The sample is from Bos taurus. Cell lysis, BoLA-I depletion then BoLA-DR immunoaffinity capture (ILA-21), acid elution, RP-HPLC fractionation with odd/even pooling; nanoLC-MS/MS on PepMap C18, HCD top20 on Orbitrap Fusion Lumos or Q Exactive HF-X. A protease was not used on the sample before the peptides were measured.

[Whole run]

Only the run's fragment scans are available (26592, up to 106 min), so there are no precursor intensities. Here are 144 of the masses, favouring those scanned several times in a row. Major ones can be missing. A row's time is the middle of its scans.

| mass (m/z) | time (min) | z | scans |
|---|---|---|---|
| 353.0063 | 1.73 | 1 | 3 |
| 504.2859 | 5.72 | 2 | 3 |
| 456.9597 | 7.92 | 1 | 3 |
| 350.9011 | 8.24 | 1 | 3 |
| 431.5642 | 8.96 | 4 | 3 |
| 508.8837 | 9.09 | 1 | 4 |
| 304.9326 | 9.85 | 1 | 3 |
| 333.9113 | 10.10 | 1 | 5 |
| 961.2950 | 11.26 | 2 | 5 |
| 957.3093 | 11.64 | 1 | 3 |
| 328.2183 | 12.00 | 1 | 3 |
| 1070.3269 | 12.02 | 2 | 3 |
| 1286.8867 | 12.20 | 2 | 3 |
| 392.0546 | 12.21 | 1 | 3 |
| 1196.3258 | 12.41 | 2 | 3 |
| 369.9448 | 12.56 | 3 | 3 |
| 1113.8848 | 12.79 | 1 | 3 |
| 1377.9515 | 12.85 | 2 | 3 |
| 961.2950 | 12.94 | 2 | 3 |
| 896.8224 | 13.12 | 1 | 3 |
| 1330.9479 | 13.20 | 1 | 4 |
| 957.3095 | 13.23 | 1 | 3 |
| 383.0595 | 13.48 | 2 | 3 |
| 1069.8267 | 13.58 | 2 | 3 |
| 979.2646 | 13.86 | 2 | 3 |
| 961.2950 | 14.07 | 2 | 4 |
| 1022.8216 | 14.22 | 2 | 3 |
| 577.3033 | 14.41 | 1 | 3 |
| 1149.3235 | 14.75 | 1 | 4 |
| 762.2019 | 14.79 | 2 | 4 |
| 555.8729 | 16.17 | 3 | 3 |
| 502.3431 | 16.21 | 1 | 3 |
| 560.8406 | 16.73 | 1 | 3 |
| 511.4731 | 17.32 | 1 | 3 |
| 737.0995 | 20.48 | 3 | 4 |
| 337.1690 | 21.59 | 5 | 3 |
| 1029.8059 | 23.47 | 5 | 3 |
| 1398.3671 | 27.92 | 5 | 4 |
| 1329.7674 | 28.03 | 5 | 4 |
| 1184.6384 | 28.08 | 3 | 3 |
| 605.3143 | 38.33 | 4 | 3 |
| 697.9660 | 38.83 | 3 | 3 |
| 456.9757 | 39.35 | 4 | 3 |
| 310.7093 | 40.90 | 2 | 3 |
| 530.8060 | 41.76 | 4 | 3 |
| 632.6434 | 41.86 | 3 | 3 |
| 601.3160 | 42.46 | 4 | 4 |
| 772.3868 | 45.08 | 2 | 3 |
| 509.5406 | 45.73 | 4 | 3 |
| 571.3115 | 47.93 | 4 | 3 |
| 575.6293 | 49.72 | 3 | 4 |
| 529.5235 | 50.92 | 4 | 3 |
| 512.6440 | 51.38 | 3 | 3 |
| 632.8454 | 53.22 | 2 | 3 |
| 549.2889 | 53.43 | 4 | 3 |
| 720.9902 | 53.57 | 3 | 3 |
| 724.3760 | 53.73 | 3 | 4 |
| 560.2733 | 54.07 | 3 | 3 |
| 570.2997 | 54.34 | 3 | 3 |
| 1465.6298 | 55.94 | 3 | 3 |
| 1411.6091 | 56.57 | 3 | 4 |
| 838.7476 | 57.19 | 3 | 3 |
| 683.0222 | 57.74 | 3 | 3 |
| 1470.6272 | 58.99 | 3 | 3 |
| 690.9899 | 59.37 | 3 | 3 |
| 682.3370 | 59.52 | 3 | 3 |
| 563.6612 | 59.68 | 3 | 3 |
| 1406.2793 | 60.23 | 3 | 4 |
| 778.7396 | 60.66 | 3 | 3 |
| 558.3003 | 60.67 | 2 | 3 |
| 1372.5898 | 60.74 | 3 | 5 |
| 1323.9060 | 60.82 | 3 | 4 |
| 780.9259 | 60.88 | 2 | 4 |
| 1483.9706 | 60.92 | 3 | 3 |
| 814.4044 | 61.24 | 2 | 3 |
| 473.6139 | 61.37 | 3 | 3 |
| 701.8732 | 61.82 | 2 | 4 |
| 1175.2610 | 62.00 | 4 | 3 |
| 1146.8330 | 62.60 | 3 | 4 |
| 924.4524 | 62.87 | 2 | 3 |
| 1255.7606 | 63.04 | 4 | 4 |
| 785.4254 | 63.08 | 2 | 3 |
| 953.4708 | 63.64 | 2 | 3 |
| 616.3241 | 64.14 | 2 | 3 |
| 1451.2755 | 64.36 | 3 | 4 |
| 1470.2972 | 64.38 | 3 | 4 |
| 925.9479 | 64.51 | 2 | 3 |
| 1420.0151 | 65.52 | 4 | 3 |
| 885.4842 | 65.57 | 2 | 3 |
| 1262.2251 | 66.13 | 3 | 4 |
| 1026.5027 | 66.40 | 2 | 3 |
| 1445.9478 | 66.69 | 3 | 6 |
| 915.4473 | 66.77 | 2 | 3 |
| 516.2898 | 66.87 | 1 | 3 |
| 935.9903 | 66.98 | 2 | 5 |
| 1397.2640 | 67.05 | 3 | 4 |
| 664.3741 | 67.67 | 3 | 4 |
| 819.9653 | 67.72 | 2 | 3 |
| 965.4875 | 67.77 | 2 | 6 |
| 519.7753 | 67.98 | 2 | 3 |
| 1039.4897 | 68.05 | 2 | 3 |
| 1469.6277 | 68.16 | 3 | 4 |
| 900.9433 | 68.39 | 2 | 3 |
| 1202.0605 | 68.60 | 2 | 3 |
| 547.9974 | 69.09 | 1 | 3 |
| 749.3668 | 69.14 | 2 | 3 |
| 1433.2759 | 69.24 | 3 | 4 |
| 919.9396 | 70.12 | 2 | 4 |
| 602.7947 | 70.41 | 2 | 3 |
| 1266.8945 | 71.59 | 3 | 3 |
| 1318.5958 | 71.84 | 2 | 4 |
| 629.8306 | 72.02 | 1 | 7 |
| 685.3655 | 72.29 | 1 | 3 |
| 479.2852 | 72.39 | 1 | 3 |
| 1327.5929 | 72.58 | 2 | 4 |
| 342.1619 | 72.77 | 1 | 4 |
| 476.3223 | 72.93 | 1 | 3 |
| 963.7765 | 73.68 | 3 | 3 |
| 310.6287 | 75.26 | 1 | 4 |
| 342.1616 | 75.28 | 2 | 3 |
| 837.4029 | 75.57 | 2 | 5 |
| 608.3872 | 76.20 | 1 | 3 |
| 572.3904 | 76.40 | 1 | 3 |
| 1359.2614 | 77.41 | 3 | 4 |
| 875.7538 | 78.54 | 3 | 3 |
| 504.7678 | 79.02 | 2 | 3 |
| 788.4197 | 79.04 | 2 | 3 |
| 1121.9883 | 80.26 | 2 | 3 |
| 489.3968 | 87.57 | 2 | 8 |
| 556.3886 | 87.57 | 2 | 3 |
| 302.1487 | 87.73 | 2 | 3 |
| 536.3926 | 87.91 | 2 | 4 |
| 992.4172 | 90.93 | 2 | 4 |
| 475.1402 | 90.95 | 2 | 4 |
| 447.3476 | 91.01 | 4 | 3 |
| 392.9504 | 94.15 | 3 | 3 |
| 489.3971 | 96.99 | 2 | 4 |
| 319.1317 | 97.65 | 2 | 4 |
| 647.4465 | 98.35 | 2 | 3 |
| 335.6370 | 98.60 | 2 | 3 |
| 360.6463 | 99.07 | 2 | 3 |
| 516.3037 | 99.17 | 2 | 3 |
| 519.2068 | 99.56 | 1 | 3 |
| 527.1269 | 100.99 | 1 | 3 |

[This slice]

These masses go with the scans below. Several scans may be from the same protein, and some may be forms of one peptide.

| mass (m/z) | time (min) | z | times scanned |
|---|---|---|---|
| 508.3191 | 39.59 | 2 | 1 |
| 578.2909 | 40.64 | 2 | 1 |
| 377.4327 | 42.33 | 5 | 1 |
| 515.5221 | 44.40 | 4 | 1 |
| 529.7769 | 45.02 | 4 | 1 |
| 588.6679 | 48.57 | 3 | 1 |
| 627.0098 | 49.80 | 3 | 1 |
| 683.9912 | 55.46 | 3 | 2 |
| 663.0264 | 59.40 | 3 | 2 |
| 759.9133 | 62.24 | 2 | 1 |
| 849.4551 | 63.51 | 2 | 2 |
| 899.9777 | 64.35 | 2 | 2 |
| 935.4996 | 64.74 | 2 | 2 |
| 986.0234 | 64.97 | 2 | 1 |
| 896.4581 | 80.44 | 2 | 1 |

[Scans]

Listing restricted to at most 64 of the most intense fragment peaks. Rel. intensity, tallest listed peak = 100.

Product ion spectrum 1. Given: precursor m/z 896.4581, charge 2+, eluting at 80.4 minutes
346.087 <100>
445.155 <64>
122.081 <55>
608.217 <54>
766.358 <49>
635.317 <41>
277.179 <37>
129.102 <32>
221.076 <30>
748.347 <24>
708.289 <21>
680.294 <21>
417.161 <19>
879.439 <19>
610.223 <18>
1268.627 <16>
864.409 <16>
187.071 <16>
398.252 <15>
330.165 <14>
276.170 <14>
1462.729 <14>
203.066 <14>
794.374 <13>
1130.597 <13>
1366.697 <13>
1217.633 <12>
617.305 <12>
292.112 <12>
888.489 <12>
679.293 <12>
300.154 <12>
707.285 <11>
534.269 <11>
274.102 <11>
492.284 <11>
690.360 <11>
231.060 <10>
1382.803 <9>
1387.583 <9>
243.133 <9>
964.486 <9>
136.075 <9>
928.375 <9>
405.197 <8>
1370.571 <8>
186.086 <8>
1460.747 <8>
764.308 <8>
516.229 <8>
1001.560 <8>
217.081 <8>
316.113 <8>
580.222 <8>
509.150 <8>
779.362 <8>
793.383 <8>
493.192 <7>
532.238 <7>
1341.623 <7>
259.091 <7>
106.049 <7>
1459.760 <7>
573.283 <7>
Ions assigned:
  1268.627 y12
  1462.729 y14 +PP
  217.081 b2 +TD
  330.165 b3 +L
  1217.633 b12
  1459.760 b14 +IE
  259.091 y2-NH3
  316.113 y3-NH3
  445.155 y4-NH3
Best hit: TDLPPPPASLLDIEGQE
Probability: 0.90
Not ruled out: -
Looks chimeric with: DDDVYVGYESLELADS (2+), giving y1 106.049, y2 221.076, b2 231.060, y3 292.112, b3 346.087, y4 405.197, b5 608.217, b6 707.285, b7 764.308

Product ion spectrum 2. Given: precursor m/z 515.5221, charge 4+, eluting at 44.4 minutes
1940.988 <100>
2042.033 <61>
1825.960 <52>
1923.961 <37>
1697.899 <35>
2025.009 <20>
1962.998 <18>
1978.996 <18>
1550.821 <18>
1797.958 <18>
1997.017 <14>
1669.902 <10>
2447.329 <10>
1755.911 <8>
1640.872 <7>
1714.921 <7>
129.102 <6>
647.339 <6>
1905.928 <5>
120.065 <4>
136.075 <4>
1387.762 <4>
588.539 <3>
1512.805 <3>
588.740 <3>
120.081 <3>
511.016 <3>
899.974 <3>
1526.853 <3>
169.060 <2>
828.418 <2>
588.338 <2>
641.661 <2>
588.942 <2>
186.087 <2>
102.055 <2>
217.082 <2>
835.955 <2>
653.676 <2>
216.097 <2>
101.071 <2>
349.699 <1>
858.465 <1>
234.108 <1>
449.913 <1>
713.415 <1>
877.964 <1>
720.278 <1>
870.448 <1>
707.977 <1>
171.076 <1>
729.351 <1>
Ions assigned:
  120.065 y1 +T
  234.108 y2 +N
  186.087 b2 +GQ
  349.699 b6++
  1387.762 b11
  1550.821 b12 +Y
  1697.899 b13 +F
  1825.960 b14 +Q
  647.339 b15+++ +N
  102.055 y1-H2O
  216.097 y2-H2O
  217.082 y2-NH3
  169.060 b2-NH3
  1669.902 a13
  1797.958 a14
  511.016 precursor-H2O++++
  101.071 imm Q
  120.081 imm F
  136.075 imm Y
Best hit: GQDKIRPLWRHYFQNT
Probability: 0.90
Not ruled out: -

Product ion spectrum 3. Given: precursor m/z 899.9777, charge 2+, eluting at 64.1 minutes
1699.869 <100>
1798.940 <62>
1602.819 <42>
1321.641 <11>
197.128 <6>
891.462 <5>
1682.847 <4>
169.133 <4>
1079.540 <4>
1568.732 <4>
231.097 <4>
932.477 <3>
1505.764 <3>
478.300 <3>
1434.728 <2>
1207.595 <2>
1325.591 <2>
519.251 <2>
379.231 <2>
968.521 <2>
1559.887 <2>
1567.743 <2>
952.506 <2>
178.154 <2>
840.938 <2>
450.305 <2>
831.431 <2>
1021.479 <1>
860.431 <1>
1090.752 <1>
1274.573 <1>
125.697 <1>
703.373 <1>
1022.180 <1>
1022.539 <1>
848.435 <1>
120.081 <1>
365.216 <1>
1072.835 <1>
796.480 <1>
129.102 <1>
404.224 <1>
Ions assigned:
  404.224 y3 +RQT
  519.251 y4 +D
  703.373 y6 +AL
  831.431 y7 +Q
  932.477 y8 +T
  1079.540 y9 +F
  1207.595 y10 +Q
  1321.641 y11 +N
  1434.728 y12 +I
  1505.764 y13 +A
  1602.819 y14 +P
  1699.869 y15 +P
  197.128 b2 +VP
  365.216 b4 +PA
  478.300 b5 +I
  968.521 b9
  231.097 y2-NH3
  1682.847 y15-NH3
  169.133 a2
  450.305 a5
  891.462 precursor-NH3++
  1798.940 precursor
  379.231 internal PPAI
  120.081 imm F
Best hit: VPPAINQFTQALDRQT
Probability: 0.99
Not ruled out: -

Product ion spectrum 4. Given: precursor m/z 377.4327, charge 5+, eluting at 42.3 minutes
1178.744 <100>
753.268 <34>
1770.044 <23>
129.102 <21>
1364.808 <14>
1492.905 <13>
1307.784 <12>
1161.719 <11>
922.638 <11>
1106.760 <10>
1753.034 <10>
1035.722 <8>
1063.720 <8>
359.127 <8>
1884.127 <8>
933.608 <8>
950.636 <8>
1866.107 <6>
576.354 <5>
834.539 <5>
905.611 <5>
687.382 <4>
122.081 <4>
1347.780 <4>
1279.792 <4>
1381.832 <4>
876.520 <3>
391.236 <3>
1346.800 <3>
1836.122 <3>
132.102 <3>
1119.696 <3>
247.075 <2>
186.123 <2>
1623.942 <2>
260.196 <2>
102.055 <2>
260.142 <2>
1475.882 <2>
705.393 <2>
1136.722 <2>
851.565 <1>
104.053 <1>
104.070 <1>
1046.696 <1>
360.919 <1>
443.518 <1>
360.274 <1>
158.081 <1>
Ions assigned:
  132.102 y1 +L
  260.196 y2 +K
  391.236 y3 +M
  576.354 y5 +GK
  705.393 y6 +E
  851.565 b7
  950.636 b8 +V
  1063.720 b9 +L
  1178.744 b10 +D
  1307.784 b11 +E
  1364.808 b12 +G
  1492.905 b13 +K
  1623.942 b14 +M
  876.520 b15++ +K
  687.382 y6-H2O
  834.539 b7-NH3
  933.608 b8-NH3
  1046.696 b9-NH3
  1161.719 b10-NH3
  1346.800 b12-H2O
  1347.780 b12-NH3
  1475.882 b13-NH3
  922.638 a8
  1035.722 a9
  1279.792 a11
  186.123 internal GK
  260.142 internal KM
  102.055 imm E
  104.053 imm M
Best hit: RRLVRIGVLDEGKMKL
Probability: 0.99
Not ruled out: -

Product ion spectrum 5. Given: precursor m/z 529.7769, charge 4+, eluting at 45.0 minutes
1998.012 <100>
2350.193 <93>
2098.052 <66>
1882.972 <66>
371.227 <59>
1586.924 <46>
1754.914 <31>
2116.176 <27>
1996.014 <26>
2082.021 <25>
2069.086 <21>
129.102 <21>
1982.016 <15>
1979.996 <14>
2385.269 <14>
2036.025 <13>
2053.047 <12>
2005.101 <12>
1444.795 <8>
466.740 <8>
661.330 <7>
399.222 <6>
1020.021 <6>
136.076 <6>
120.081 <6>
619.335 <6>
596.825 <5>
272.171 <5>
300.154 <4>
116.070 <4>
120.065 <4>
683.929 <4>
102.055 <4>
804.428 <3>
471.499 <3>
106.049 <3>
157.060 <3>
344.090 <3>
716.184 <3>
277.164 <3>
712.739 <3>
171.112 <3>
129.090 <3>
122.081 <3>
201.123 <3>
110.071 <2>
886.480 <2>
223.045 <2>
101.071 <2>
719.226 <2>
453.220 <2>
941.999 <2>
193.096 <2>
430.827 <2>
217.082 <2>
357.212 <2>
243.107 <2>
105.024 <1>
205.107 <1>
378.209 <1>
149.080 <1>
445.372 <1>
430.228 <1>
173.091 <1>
Compared with scan 2, this peptide measures about 57.02 Da heavier. Shared peaks include that scan's y1. Shifted by that mass, divided by the ion's charge: that scan's b2 to 243.107 (b3 here), b6++ to 378.209 (b7++ here), b11 to 1444.795 (b12 here), b13 to 1754.914 (b14 here), b14 to 1882.972 (b15 here).
Ions assigned:
  120.065 y1 +T
  243.107 b3 +GGQ
  378.209 b7++
  1444.795 b12
  804.428 b13++ +Y
  1754.914 b14 +F
  1882.972 b15 +Q
  102.055 y1-H2O
  217.082 y2-NH3
  1979.996 b16-NH3
  101.071 imm Q
  110.071 imm H
  120.081 imm F
  136.076 imm Y
Best hit: GGQDKIRPLWRHYFQNT
Probability: 0.90
Not ruled out: -

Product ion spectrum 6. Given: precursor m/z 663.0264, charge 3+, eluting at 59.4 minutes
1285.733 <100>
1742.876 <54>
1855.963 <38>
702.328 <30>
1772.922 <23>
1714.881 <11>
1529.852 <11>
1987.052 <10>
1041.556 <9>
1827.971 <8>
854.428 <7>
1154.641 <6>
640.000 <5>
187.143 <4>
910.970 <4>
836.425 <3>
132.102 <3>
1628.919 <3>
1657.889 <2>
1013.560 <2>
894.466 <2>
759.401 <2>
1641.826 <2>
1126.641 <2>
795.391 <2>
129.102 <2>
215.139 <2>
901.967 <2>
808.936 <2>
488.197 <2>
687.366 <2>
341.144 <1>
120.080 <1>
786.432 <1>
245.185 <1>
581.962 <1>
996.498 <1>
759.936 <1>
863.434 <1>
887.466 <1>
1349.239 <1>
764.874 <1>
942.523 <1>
Ions assigned:
  132.102 y1 +L
  245.185 y2 +L
  1285.733 y11
  1657.889 y14 +EKD
  1772.922 y15 +D
  215.139 b2 +TL
  702.328 b6
  836.425 b14++
  1742.876 b15 +A
  1855.963 b16 +L
  863.434 b15-NH3++
  187.143 a2
  1714.881 a15
  1827.971 a16
  1987.052 precursor
  488.197 internal DEKD
  120.080 imm F
Best hit: TLDEKDPRRLFEGNALL
Probability: 0.90
Not ruled out: -

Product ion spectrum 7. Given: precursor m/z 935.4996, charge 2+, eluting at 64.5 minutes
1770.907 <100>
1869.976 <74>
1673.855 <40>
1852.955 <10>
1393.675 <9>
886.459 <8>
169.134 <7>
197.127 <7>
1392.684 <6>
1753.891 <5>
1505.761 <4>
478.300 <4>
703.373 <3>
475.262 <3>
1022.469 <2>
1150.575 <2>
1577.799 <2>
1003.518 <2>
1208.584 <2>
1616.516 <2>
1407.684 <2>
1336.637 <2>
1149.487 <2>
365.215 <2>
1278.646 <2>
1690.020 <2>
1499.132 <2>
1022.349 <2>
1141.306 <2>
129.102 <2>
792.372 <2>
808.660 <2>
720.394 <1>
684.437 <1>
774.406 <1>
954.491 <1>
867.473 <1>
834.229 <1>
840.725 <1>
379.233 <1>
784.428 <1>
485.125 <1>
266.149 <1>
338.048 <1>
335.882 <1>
Compared with scan 3, this peptide measures about 71.04 Da heavier. Recurring here: scan 3's b2, b4 and b5. Moved by the same mass: scan 3's y3 to 475.262 (y4 here), y6 to 774.406 (y7 here), y8 to 1003.518 (y9 here), y9 to 1150.575 (y10 here), y10 to 1278.646 (y11 here).
Ions assigned:
  475.262 y4
  703.373 y6 +LD
  774.406 y7 +A
  1003.518 y9 +TQ
  1150.575 y10 +F
  1278.646 y11 +Q
  1392.684 y12 +N
  1505.761 y13 +I
  1673.855 y15 +PA
  1770.907 y16 +P
  197.127 b2 +VP
  365.215 b4 +PA
  478.300 b5 +I
  720.394 b7 +NQ
  867.473 b8 +F
  1753.891 y16-NH3
  169.134 a2
  1869.976 precursor
  266.149 internal PPA
  379.233 internal PPAI
  1393.675 y12 13C
Best hit: VPPAINQFTQALDRQTA
Probability: 0.99
Not ruled out: -

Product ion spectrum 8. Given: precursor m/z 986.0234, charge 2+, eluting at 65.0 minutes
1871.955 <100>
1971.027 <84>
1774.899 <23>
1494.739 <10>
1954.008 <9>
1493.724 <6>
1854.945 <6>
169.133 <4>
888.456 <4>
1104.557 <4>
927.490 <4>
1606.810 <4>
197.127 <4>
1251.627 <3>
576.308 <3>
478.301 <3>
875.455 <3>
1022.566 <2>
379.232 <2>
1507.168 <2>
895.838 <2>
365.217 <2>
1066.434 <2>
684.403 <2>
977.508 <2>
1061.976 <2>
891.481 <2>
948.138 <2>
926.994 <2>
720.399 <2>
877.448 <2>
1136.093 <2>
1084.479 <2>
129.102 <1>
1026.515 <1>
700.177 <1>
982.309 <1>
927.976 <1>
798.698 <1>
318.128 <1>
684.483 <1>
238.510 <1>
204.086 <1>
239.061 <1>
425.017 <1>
Against scan 7, the neutral mass is about 101.05 Da heavier. Shared peaks include that scan's b2, b4, b5 and b7. Shifted by that mass: that scan's y4 to 576.308 (y5 here), y7 to 875.455 (y8 here), y9 to 1104.557 (y10 here), y10 to 1251.627 (y11 here), y12 to 1493.724 (y13 here).
Ions assigned:
  576.308 y5
  875.455 y8 +ALD
  1104.557 y10 +TQ
  1251.627 y11 +F
  1493.724 y13 +NQ
  1606.810 y14 +I
  1774.899 y16 +PA
  1871.955 y17 +P
  197.127 b2 +VP
  365.217 b4 +PA
  478.301 b5 +I
  720.399 b7 +NQ
  169.133 a2
  977.508 precursor-NH3++
  1971.027 precursor
  379.232 internal PPAI
  1494.739 y13 13C
Best hit: VPPAINQFTQALDRQTAT
Probability: 0.90
Not ruled out: -

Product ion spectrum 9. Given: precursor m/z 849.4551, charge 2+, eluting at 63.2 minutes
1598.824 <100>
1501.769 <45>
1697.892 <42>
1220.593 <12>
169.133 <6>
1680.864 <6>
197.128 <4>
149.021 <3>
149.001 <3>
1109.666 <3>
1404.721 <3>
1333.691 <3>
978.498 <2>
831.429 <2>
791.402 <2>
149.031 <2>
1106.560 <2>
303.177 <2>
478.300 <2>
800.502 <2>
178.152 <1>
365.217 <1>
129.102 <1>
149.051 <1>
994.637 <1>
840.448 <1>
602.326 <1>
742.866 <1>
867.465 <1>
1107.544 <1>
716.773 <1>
Compared with scan 3, this peptide measures about 101.05 Da lighter. Recurring here: scan 3's b2, b4 and b5. Shifted by that mass: that scan's b9 to 867.465 (b8 here), y3 to 303.177 (y2 here), y6 to 602.326 (y5 here), y8 to 831.429 (y7 here), y9 to 978.498 (y8 here).
Ions assigned:
  303.177 y2 +RQ
  602.326 y5 +ALD
  831.429 y7 +TQ
  978.498 y8 +F
  1106.560 y9 +Q
  1220.593 y10 +N
  1333.691 y11 +I
  1404.721 y12 +A
  1501.769 y13 +P
  1598.824 y14 +P
  197.128 b2 +VP
  365.217 b4 +PA
  478.300 b5 +I
  867.465 b8 +NQF
  791.402 y14-NH3++
  169.133 a2
  840.448 precursor-H2O++
  1697.892 precursor
Best hit: VPPAINQFTQALDRQ
Probability: 0.99
Not ruled out: -

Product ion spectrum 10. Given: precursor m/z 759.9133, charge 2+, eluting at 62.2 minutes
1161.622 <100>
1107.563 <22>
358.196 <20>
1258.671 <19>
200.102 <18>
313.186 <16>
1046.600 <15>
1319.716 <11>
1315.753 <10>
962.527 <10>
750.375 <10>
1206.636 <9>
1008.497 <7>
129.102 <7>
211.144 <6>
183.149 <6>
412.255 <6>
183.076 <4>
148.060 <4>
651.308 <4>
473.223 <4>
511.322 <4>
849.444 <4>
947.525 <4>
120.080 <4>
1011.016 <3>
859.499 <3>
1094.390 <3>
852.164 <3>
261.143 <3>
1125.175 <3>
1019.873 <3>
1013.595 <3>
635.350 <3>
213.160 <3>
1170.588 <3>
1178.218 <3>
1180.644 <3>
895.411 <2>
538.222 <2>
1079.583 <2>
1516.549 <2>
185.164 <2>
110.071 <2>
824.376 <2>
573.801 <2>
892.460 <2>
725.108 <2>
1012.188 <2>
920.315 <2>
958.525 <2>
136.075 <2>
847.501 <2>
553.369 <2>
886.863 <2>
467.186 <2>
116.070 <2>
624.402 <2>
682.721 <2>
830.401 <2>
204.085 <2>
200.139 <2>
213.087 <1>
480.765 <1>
Ions assigned:
  148.060 y1 +E
  261.143 y2 +I
  358.196 y3 +P
  473.223 y4 +D
  824.376 y7 +HDV
  895.411 y8 +A
  1008.497 y9 +I
  1107.563 y10 +V
  1206.636 y11 +V
  1319.716 y12 +L
  200.102 b2 +AQ
  313.186 b3 +L
  412.255 b4 +V
  511.322 b5 +V
  624.402 b6 +I
  947.525 b9 +AHD
  1046.600 b10 +V
  1161.622 b11 +D
  1258.671 b12 +P
  183.076 b2-NH3
  183.149 internal PI-CO
  185.164 internal LV-CO
  211.144 internal PI
  213.087 internal DP
  213.160 internal LV
  467.186 internal HDVD
  110.071 imm H
Best hit: AQLVVIAHDVDPIE
Probability: 0.99
Not ruled out: -

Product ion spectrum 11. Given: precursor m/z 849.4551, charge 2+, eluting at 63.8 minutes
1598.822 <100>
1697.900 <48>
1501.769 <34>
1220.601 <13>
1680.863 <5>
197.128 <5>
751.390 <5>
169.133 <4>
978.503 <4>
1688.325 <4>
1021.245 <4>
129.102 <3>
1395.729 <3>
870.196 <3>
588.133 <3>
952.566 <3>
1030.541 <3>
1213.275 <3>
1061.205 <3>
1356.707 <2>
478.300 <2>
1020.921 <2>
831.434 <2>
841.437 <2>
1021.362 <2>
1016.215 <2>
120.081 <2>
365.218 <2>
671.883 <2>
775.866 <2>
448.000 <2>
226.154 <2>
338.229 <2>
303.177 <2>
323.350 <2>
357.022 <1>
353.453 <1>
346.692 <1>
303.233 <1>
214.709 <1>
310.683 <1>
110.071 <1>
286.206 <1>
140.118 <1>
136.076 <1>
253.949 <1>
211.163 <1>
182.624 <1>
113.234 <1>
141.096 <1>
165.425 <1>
Same precursor as scan 9. Recurring here: scan 9's b4, b5, y2, y7, y8, y10, y13 and y14.
Ions assigned:
  303.177 y2 +RQ
  831.434 y7
  978.503 y8 +F
  1220.601 y10 +NQ
  1501.769 y13 +PAI
  751.390 y13++
  1598.822 y14 +P
  197.128 b2 +VP
  365.218 b4 +PA
  478.300 b5 +I
  1395.729 b13
  169.133 a2
  1697.900 precursor
  120.081 imm F
Best hit: VPPAINQFTQALDRQ
Probability: 0.99
Not ruled out: -

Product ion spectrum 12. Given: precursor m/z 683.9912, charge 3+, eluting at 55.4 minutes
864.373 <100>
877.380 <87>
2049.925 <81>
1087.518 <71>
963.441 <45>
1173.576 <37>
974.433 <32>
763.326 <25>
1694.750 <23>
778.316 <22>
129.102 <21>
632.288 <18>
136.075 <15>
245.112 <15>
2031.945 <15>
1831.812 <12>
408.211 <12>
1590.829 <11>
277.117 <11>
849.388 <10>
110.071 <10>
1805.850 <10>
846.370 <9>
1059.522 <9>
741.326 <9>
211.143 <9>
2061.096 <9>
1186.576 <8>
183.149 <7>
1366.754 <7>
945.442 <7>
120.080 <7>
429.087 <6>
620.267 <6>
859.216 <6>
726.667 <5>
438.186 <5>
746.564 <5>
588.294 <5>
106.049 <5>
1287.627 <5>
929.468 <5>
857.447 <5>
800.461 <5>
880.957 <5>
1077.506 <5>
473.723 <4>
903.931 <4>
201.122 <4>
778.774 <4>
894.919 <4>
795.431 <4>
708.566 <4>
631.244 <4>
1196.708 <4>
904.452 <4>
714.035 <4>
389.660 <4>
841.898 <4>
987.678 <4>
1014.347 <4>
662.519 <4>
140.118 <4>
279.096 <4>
Ions assigned:
  245.112 y2 +PE
  632.288 y6
  763.326 y7 +M
  864.373 y8 +T
  963.441 y9 +V
  1173.576 y11 +PL
  279.096 b2 +YD
  631.244 b5 +SQH
  778.316 b6 +F
  389.660 b6++
  877.380 b7 +V
  974.433 b8 +P
  1087.518 b9 +L
  1186.576 b10 +V
  1287.627 b11 +T
  1805.850 b16
  846.370 y8-H2O
  894.919 b16-NH3++
  849.388 a7
  1059.522 a9
  183.149 internal PL-CO
  201.122 internal VT
  211.143 internal PL
  110.071 imm H
  120.080 imm F
  136.075 imm Y
Best hit: YDSQHFVPLVTMKDSGPE
Probability: 0.99
Not ruled out: -

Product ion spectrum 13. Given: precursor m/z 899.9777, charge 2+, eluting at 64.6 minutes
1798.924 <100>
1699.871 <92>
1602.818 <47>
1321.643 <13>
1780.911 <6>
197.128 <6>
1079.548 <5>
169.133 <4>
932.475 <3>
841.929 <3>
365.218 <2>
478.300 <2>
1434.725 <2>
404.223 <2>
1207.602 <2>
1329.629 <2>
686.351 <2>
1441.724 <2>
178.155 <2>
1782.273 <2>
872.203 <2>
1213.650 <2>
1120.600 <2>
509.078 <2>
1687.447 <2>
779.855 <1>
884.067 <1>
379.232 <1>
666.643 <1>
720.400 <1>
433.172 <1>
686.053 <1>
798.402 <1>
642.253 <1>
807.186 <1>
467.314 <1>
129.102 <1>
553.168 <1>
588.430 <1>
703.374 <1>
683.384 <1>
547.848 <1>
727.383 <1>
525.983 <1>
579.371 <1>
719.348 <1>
The same precursor as scan 3. Shared peaks include scan 3's y6, y8, y9, y10, y11, y12, y14 and y15.
Ions assigned:
  404.223 y3 +RQT
  703.374 y6 +ALD
  932.475 y8 +TQ
  1079.548 y9 +F
  1207.602 y10 +Q
  1321.643 y11 +N
  1434.725 y12 +I
  1602.818 y14 +PA
  1699.871 y15 +P
  197.128 b2 +VP
  365.218 b4 +PA
  478.300 b5 +I
  720.400 b7 +NQ
  686.351 y6-NH3
  841.929 y15-NH3++
  169.133 a2
  379.232 internal PPAI
Best hit: VPPAINQFTQALDRQT
Probability: 0.99
Not ruled out: -

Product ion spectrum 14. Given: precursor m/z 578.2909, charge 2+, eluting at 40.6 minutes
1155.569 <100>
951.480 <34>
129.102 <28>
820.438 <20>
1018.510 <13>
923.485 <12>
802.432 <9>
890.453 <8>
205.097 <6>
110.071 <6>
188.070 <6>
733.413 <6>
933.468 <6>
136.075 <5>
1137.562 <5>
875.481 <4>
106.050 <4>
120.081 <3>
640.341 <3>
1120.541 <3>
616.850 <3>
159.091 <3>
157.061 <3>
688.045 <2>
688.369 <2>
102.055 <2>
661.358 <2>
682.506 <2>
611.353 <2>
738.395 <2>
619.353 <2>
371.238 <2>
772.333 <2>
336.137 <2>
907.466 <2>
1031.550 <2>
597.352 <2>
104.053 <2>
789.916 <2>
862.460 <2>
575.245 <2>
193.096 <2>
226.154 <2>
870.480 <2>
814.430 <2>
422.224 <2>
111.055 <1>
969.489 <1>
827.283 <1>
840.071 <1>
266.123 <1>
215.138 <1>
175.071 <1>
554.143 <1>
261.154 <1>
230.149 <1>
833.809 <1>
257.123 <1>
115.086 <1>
Ions assigned:
  205.097 y1 +W
  336.137 y2 +M
  890.453 y7
  1018.510 y8 +Q
  266.123 b2 +HQ
  422.224 b3 +R
  733.413 b6 +PIT
  820.438 b7 +S
  951.480 b8 +M
  802.432 b7-H2O
  933.468 b8-H2O
  923.485 a8
  1155.569 precursor
  104.053 imm M
  110.071 imm H
  159.091 imm W
Best hit: HQRPITSMW
Probability: 0.95
Not ruled out: -

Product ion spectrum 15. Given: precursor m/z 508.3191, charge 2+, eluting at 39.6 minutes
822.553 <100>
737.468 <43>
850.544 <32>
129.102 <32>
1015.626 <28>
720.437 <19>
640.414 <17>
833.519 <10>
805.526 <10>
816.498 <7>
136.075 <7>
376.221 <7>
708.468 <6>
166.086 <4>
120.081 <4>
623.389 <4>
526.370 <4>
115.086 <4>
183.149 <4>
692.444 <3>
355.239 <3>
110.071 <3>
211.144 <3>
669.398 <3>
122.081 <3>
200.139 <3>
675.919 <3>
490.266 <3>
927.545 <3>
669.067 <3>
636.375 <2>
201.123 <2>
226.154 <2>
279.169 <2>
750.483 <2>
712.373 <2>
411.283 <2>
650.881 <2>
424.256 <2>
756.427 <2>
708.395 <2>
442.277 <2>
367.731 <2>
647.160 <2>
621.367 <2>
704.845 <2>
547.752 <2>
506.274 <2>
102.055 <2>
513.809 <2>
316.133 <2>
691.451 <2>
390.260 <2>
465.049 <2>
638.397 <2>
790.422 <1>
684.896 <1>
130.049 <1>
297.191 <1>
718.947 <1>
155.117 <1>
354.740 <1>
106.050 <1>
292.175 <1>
Ions assigned:
  166.086 y1 +F
  279.169 y2 +L
  376.221 y3 +P
  490.266 y4 +N
  816.498 y7 +KVV
  200.139 b2 +AK
  526.370 b5 +KVV
  640.414 b6 +N
  737.468 b7 +P
  850.544 b8 +L
  623.389 b6-NH3
  720.437 b7-NH3
  833.519 b8-NH3
  822.553 a8
  1015.626 precursor
  424.256 internal VNPL
  120.081 imm F
Best hit: AKKVVNPLF
Probability: 0.90
Not ruled out: -

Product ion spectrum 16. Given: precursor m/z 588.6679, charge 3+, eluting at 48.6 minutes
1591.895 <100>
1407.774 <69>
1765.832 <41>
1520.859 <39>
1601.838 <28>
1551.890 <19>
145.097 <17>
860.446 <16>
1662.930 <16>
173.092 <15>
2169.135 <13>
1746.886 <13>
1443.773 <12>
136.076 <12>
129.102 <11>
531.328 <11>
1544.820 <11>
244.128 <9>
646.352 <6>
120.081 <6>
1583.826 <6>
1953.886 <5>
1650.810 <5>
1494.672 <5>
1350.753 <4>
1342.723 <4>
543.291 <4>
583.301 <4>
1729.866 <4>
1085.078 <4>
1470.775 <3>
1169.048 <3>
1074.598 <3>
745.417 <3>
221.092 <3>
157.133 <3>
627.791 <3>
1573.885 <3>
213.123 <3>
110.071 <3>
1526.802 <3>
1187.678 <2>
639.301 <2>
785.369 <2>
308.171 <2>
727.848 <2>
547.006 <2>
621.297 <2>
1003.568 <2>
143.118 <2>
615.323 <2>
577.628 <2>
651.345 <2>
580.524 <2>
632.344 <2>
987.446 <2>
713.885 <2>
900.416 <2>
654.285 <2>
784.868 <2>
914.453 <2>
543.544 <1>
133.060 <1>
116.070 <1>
Ions assigned:
  1003.568 y7
  1074.598 y8 +A
  1350.753 y10 +YL
  1407.774 y11 +G
  1520.859 y12 +I
  1591.895 y13 +A
  1662.930 y14 +A
  173.092 b2 +TA
  244.128 b3 +A
  129.102 y1-H2O
  145.097 a2
  120.081 imm F
  136.076 imm Y
Best hit: TAAIGYLAYKRFYVK
Probability: 0.99
Not ruled out: -
Looks chimeric with: YGTTLEHFAKIGWKN (3+), giving y1 133.060, b2 221.092, y11 1342.723, y12 1443.773, y13 1544.820, y14 1601.838

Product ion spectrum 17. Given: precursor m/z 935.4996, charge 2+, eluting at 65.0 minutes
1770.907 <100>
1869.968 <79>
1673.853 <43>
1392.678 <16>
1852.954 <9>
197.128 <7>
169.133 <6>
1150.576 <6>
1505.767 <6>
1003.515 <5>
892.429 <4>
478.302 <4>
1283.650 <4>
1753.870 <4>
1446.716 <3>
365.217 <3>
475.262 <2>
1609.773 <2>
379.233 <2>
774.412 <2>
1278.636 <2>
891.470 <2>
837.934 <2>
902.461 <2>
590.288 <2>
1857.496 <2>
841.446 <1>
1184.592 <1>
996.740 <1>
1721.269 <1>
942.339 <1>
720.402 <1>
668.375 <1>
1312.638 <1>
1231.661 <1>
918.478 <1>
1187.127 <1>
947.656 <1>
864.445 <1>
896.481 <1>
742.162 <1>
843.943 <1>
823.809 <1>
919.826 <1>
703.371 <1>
Same precursor as scan 7. Shared peaks include that scan's y7, y9, y10, y11, y12, y13, y15 and y16.
Ions assigned:
  475.262 y4
  590.288 y5 +D
  703.371 y6 +L
  774.412 y7 +A
  902.461 y8 +Q
  1003.515 y9 +T
  1150.576 y10 +F
  1278.636 y11 +Q
  1392.678 y12 +N
  1505.767 y13 +I
  1673.853 y15 +PA
  1770.907 y16 +P
  197.128 b2 +VP
  365.217 b4 +PA
  478.302 b5 +I
  720.402 b7 +NQ
  1753.870 y16-NH3
  169.133 a2
  1869.968 precursor
  379.233 internal PPAI
Best hit: VPPAINQFTQALDRQTA
Probability: 0.99
Not ruled out: -

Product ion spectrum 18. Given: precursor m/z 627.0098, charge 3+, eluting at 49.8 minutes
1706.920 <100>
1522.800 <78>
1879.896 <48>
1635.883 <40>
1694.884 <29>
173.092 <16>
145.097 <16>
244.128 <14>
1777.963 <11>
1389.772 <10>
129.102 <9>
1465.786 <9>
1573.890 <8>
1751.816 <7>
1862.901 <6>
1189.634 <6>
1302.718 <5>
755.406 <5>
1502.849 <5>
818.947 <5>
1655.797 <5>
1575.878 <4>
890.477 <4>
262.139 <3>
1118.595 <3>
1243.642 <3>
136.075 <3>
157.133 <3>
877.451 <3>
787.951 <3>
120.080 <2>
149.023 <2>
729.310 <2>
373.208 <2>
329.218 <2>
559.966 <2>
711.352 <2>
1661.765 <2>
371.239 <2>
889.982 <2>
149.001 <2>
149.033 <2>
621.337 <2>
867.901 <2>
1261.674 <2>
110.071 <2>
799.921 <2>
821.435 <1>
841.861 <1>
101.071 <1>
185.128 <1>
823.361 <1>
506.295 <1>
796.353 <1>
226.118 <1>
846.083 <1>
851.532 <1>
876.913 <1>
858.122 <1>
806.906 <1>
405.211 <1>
Relative to scan 16, this peptide measures about 115.03 Da heavier. Recurring here: that scan's b2 and b3. Moved by the same mass: scan 16's y7 to 1118.595 (y8 here), y8 to 1189.634 (y9 here), y10 to 1465.786 (y11 here), y11 to 1522.800 (y12 here), y12 to 1635.883 (y13 here).
Ions assigned:
  262.139 y2 +KD
  1118.595 y8
  1189.634 y9 +A
  1302.718 y10 +L
  1465.786 y11 +Y
  1522.800 y12 +G
  1635.883 y13 +I
  1706.920 y14 +A
  1777.963 y15 +A
  173.092 b2 +TA
  244.128 b3 +A
  226.118 b3-H2O
  145.097 a2
  621.337 precursor-NH3+++
  157.133 internal AI-CO
  185.128 internal AI
  405.211 internal AIGY
  120.080 imm F
  136.075 imm Y
Best hit: TAAIGYLAYKRFYVKD
Probability: 0.99
Not ruled out: -

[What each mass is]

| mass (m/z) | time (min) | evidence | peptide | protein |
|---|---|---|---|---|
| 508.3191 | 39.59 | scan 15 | AKKVVNPLF | RPL7A |
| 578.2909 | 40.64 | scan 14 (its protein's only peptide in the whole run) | HQRPITSMW | F-box domain-containing protein (A0A3Q1M680) (rests on one peptide) |
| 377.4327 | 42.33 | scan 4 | RRLVRIGVLDEGKMKL | RPS9 |
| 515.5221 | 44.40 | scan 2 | GQDKIRPLWRHYFQNT | ARF1 (or a close relative) |
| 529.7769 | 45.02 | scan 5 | GGQDKIRPLWRHYFQNT | ARF1 (or a close relative) |
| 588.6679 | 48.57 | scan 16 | TAAIGYLAYKRFYVK | CISD1 |
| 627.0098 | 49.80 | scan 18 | TAAIGYLAYKRFYVKD | CISD1 |
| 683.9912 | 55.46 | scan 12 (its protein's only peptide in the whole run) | YDSQHFVPLVTMKDSGPE | TNFAIP3 (rests on one peptide) |
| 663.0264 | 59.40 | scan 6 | TLDEKDPRRLFEGNALL | RPS9 |
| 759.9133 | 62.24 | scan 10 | AQLVVIAHDVDPIE | RPL7A |
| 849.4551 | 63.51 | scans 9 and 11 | VPPAINQFTQALDRQ | RPL7A |
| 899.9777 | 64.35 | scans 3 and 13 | VPPAINQFTQALDRQT | RPL7A |
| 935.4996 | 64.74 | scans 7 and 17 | VPPAINQFTQALDRQTA | RPL7A |
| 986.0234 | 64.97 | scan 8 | VPPAINQFTQALDRQTAT | RPL7A |
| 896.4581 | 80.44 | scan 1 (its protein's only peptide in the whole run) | TDLPPPPASLLDIEGQE | EVI2B (rests on one peptide) |

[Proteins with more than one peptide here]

- Scans 2 and 5: 2 peptides of ADP-ribosylation factor 1 (ARF1, P84080). These scans cover residues 69-85 of its 181 residues. Each could also come from a close relative.
- Scans 3, 7, 8, 9, 10, 11, 13, 15 and 17: 6 peptides of Large ribosomal subunit protein eL8 (RPL7A, Q2TBQ5). These scans cover residues 24-32, 76-93 and 152-165 of its 266 residues.
- Scans 4 and 6: 2 peptides of Small ribosomal subunit protein uS4 (RPS9, A6QLG5). These scans cover residues 62-94 of its 194 residues.
- Scans 16 and 18: 2 peptides of CDGSH iron-sulfur domain-containing protein 1 (CISD1, Q3ZBU2). These scans cover residues 21-36 of its 106 residues.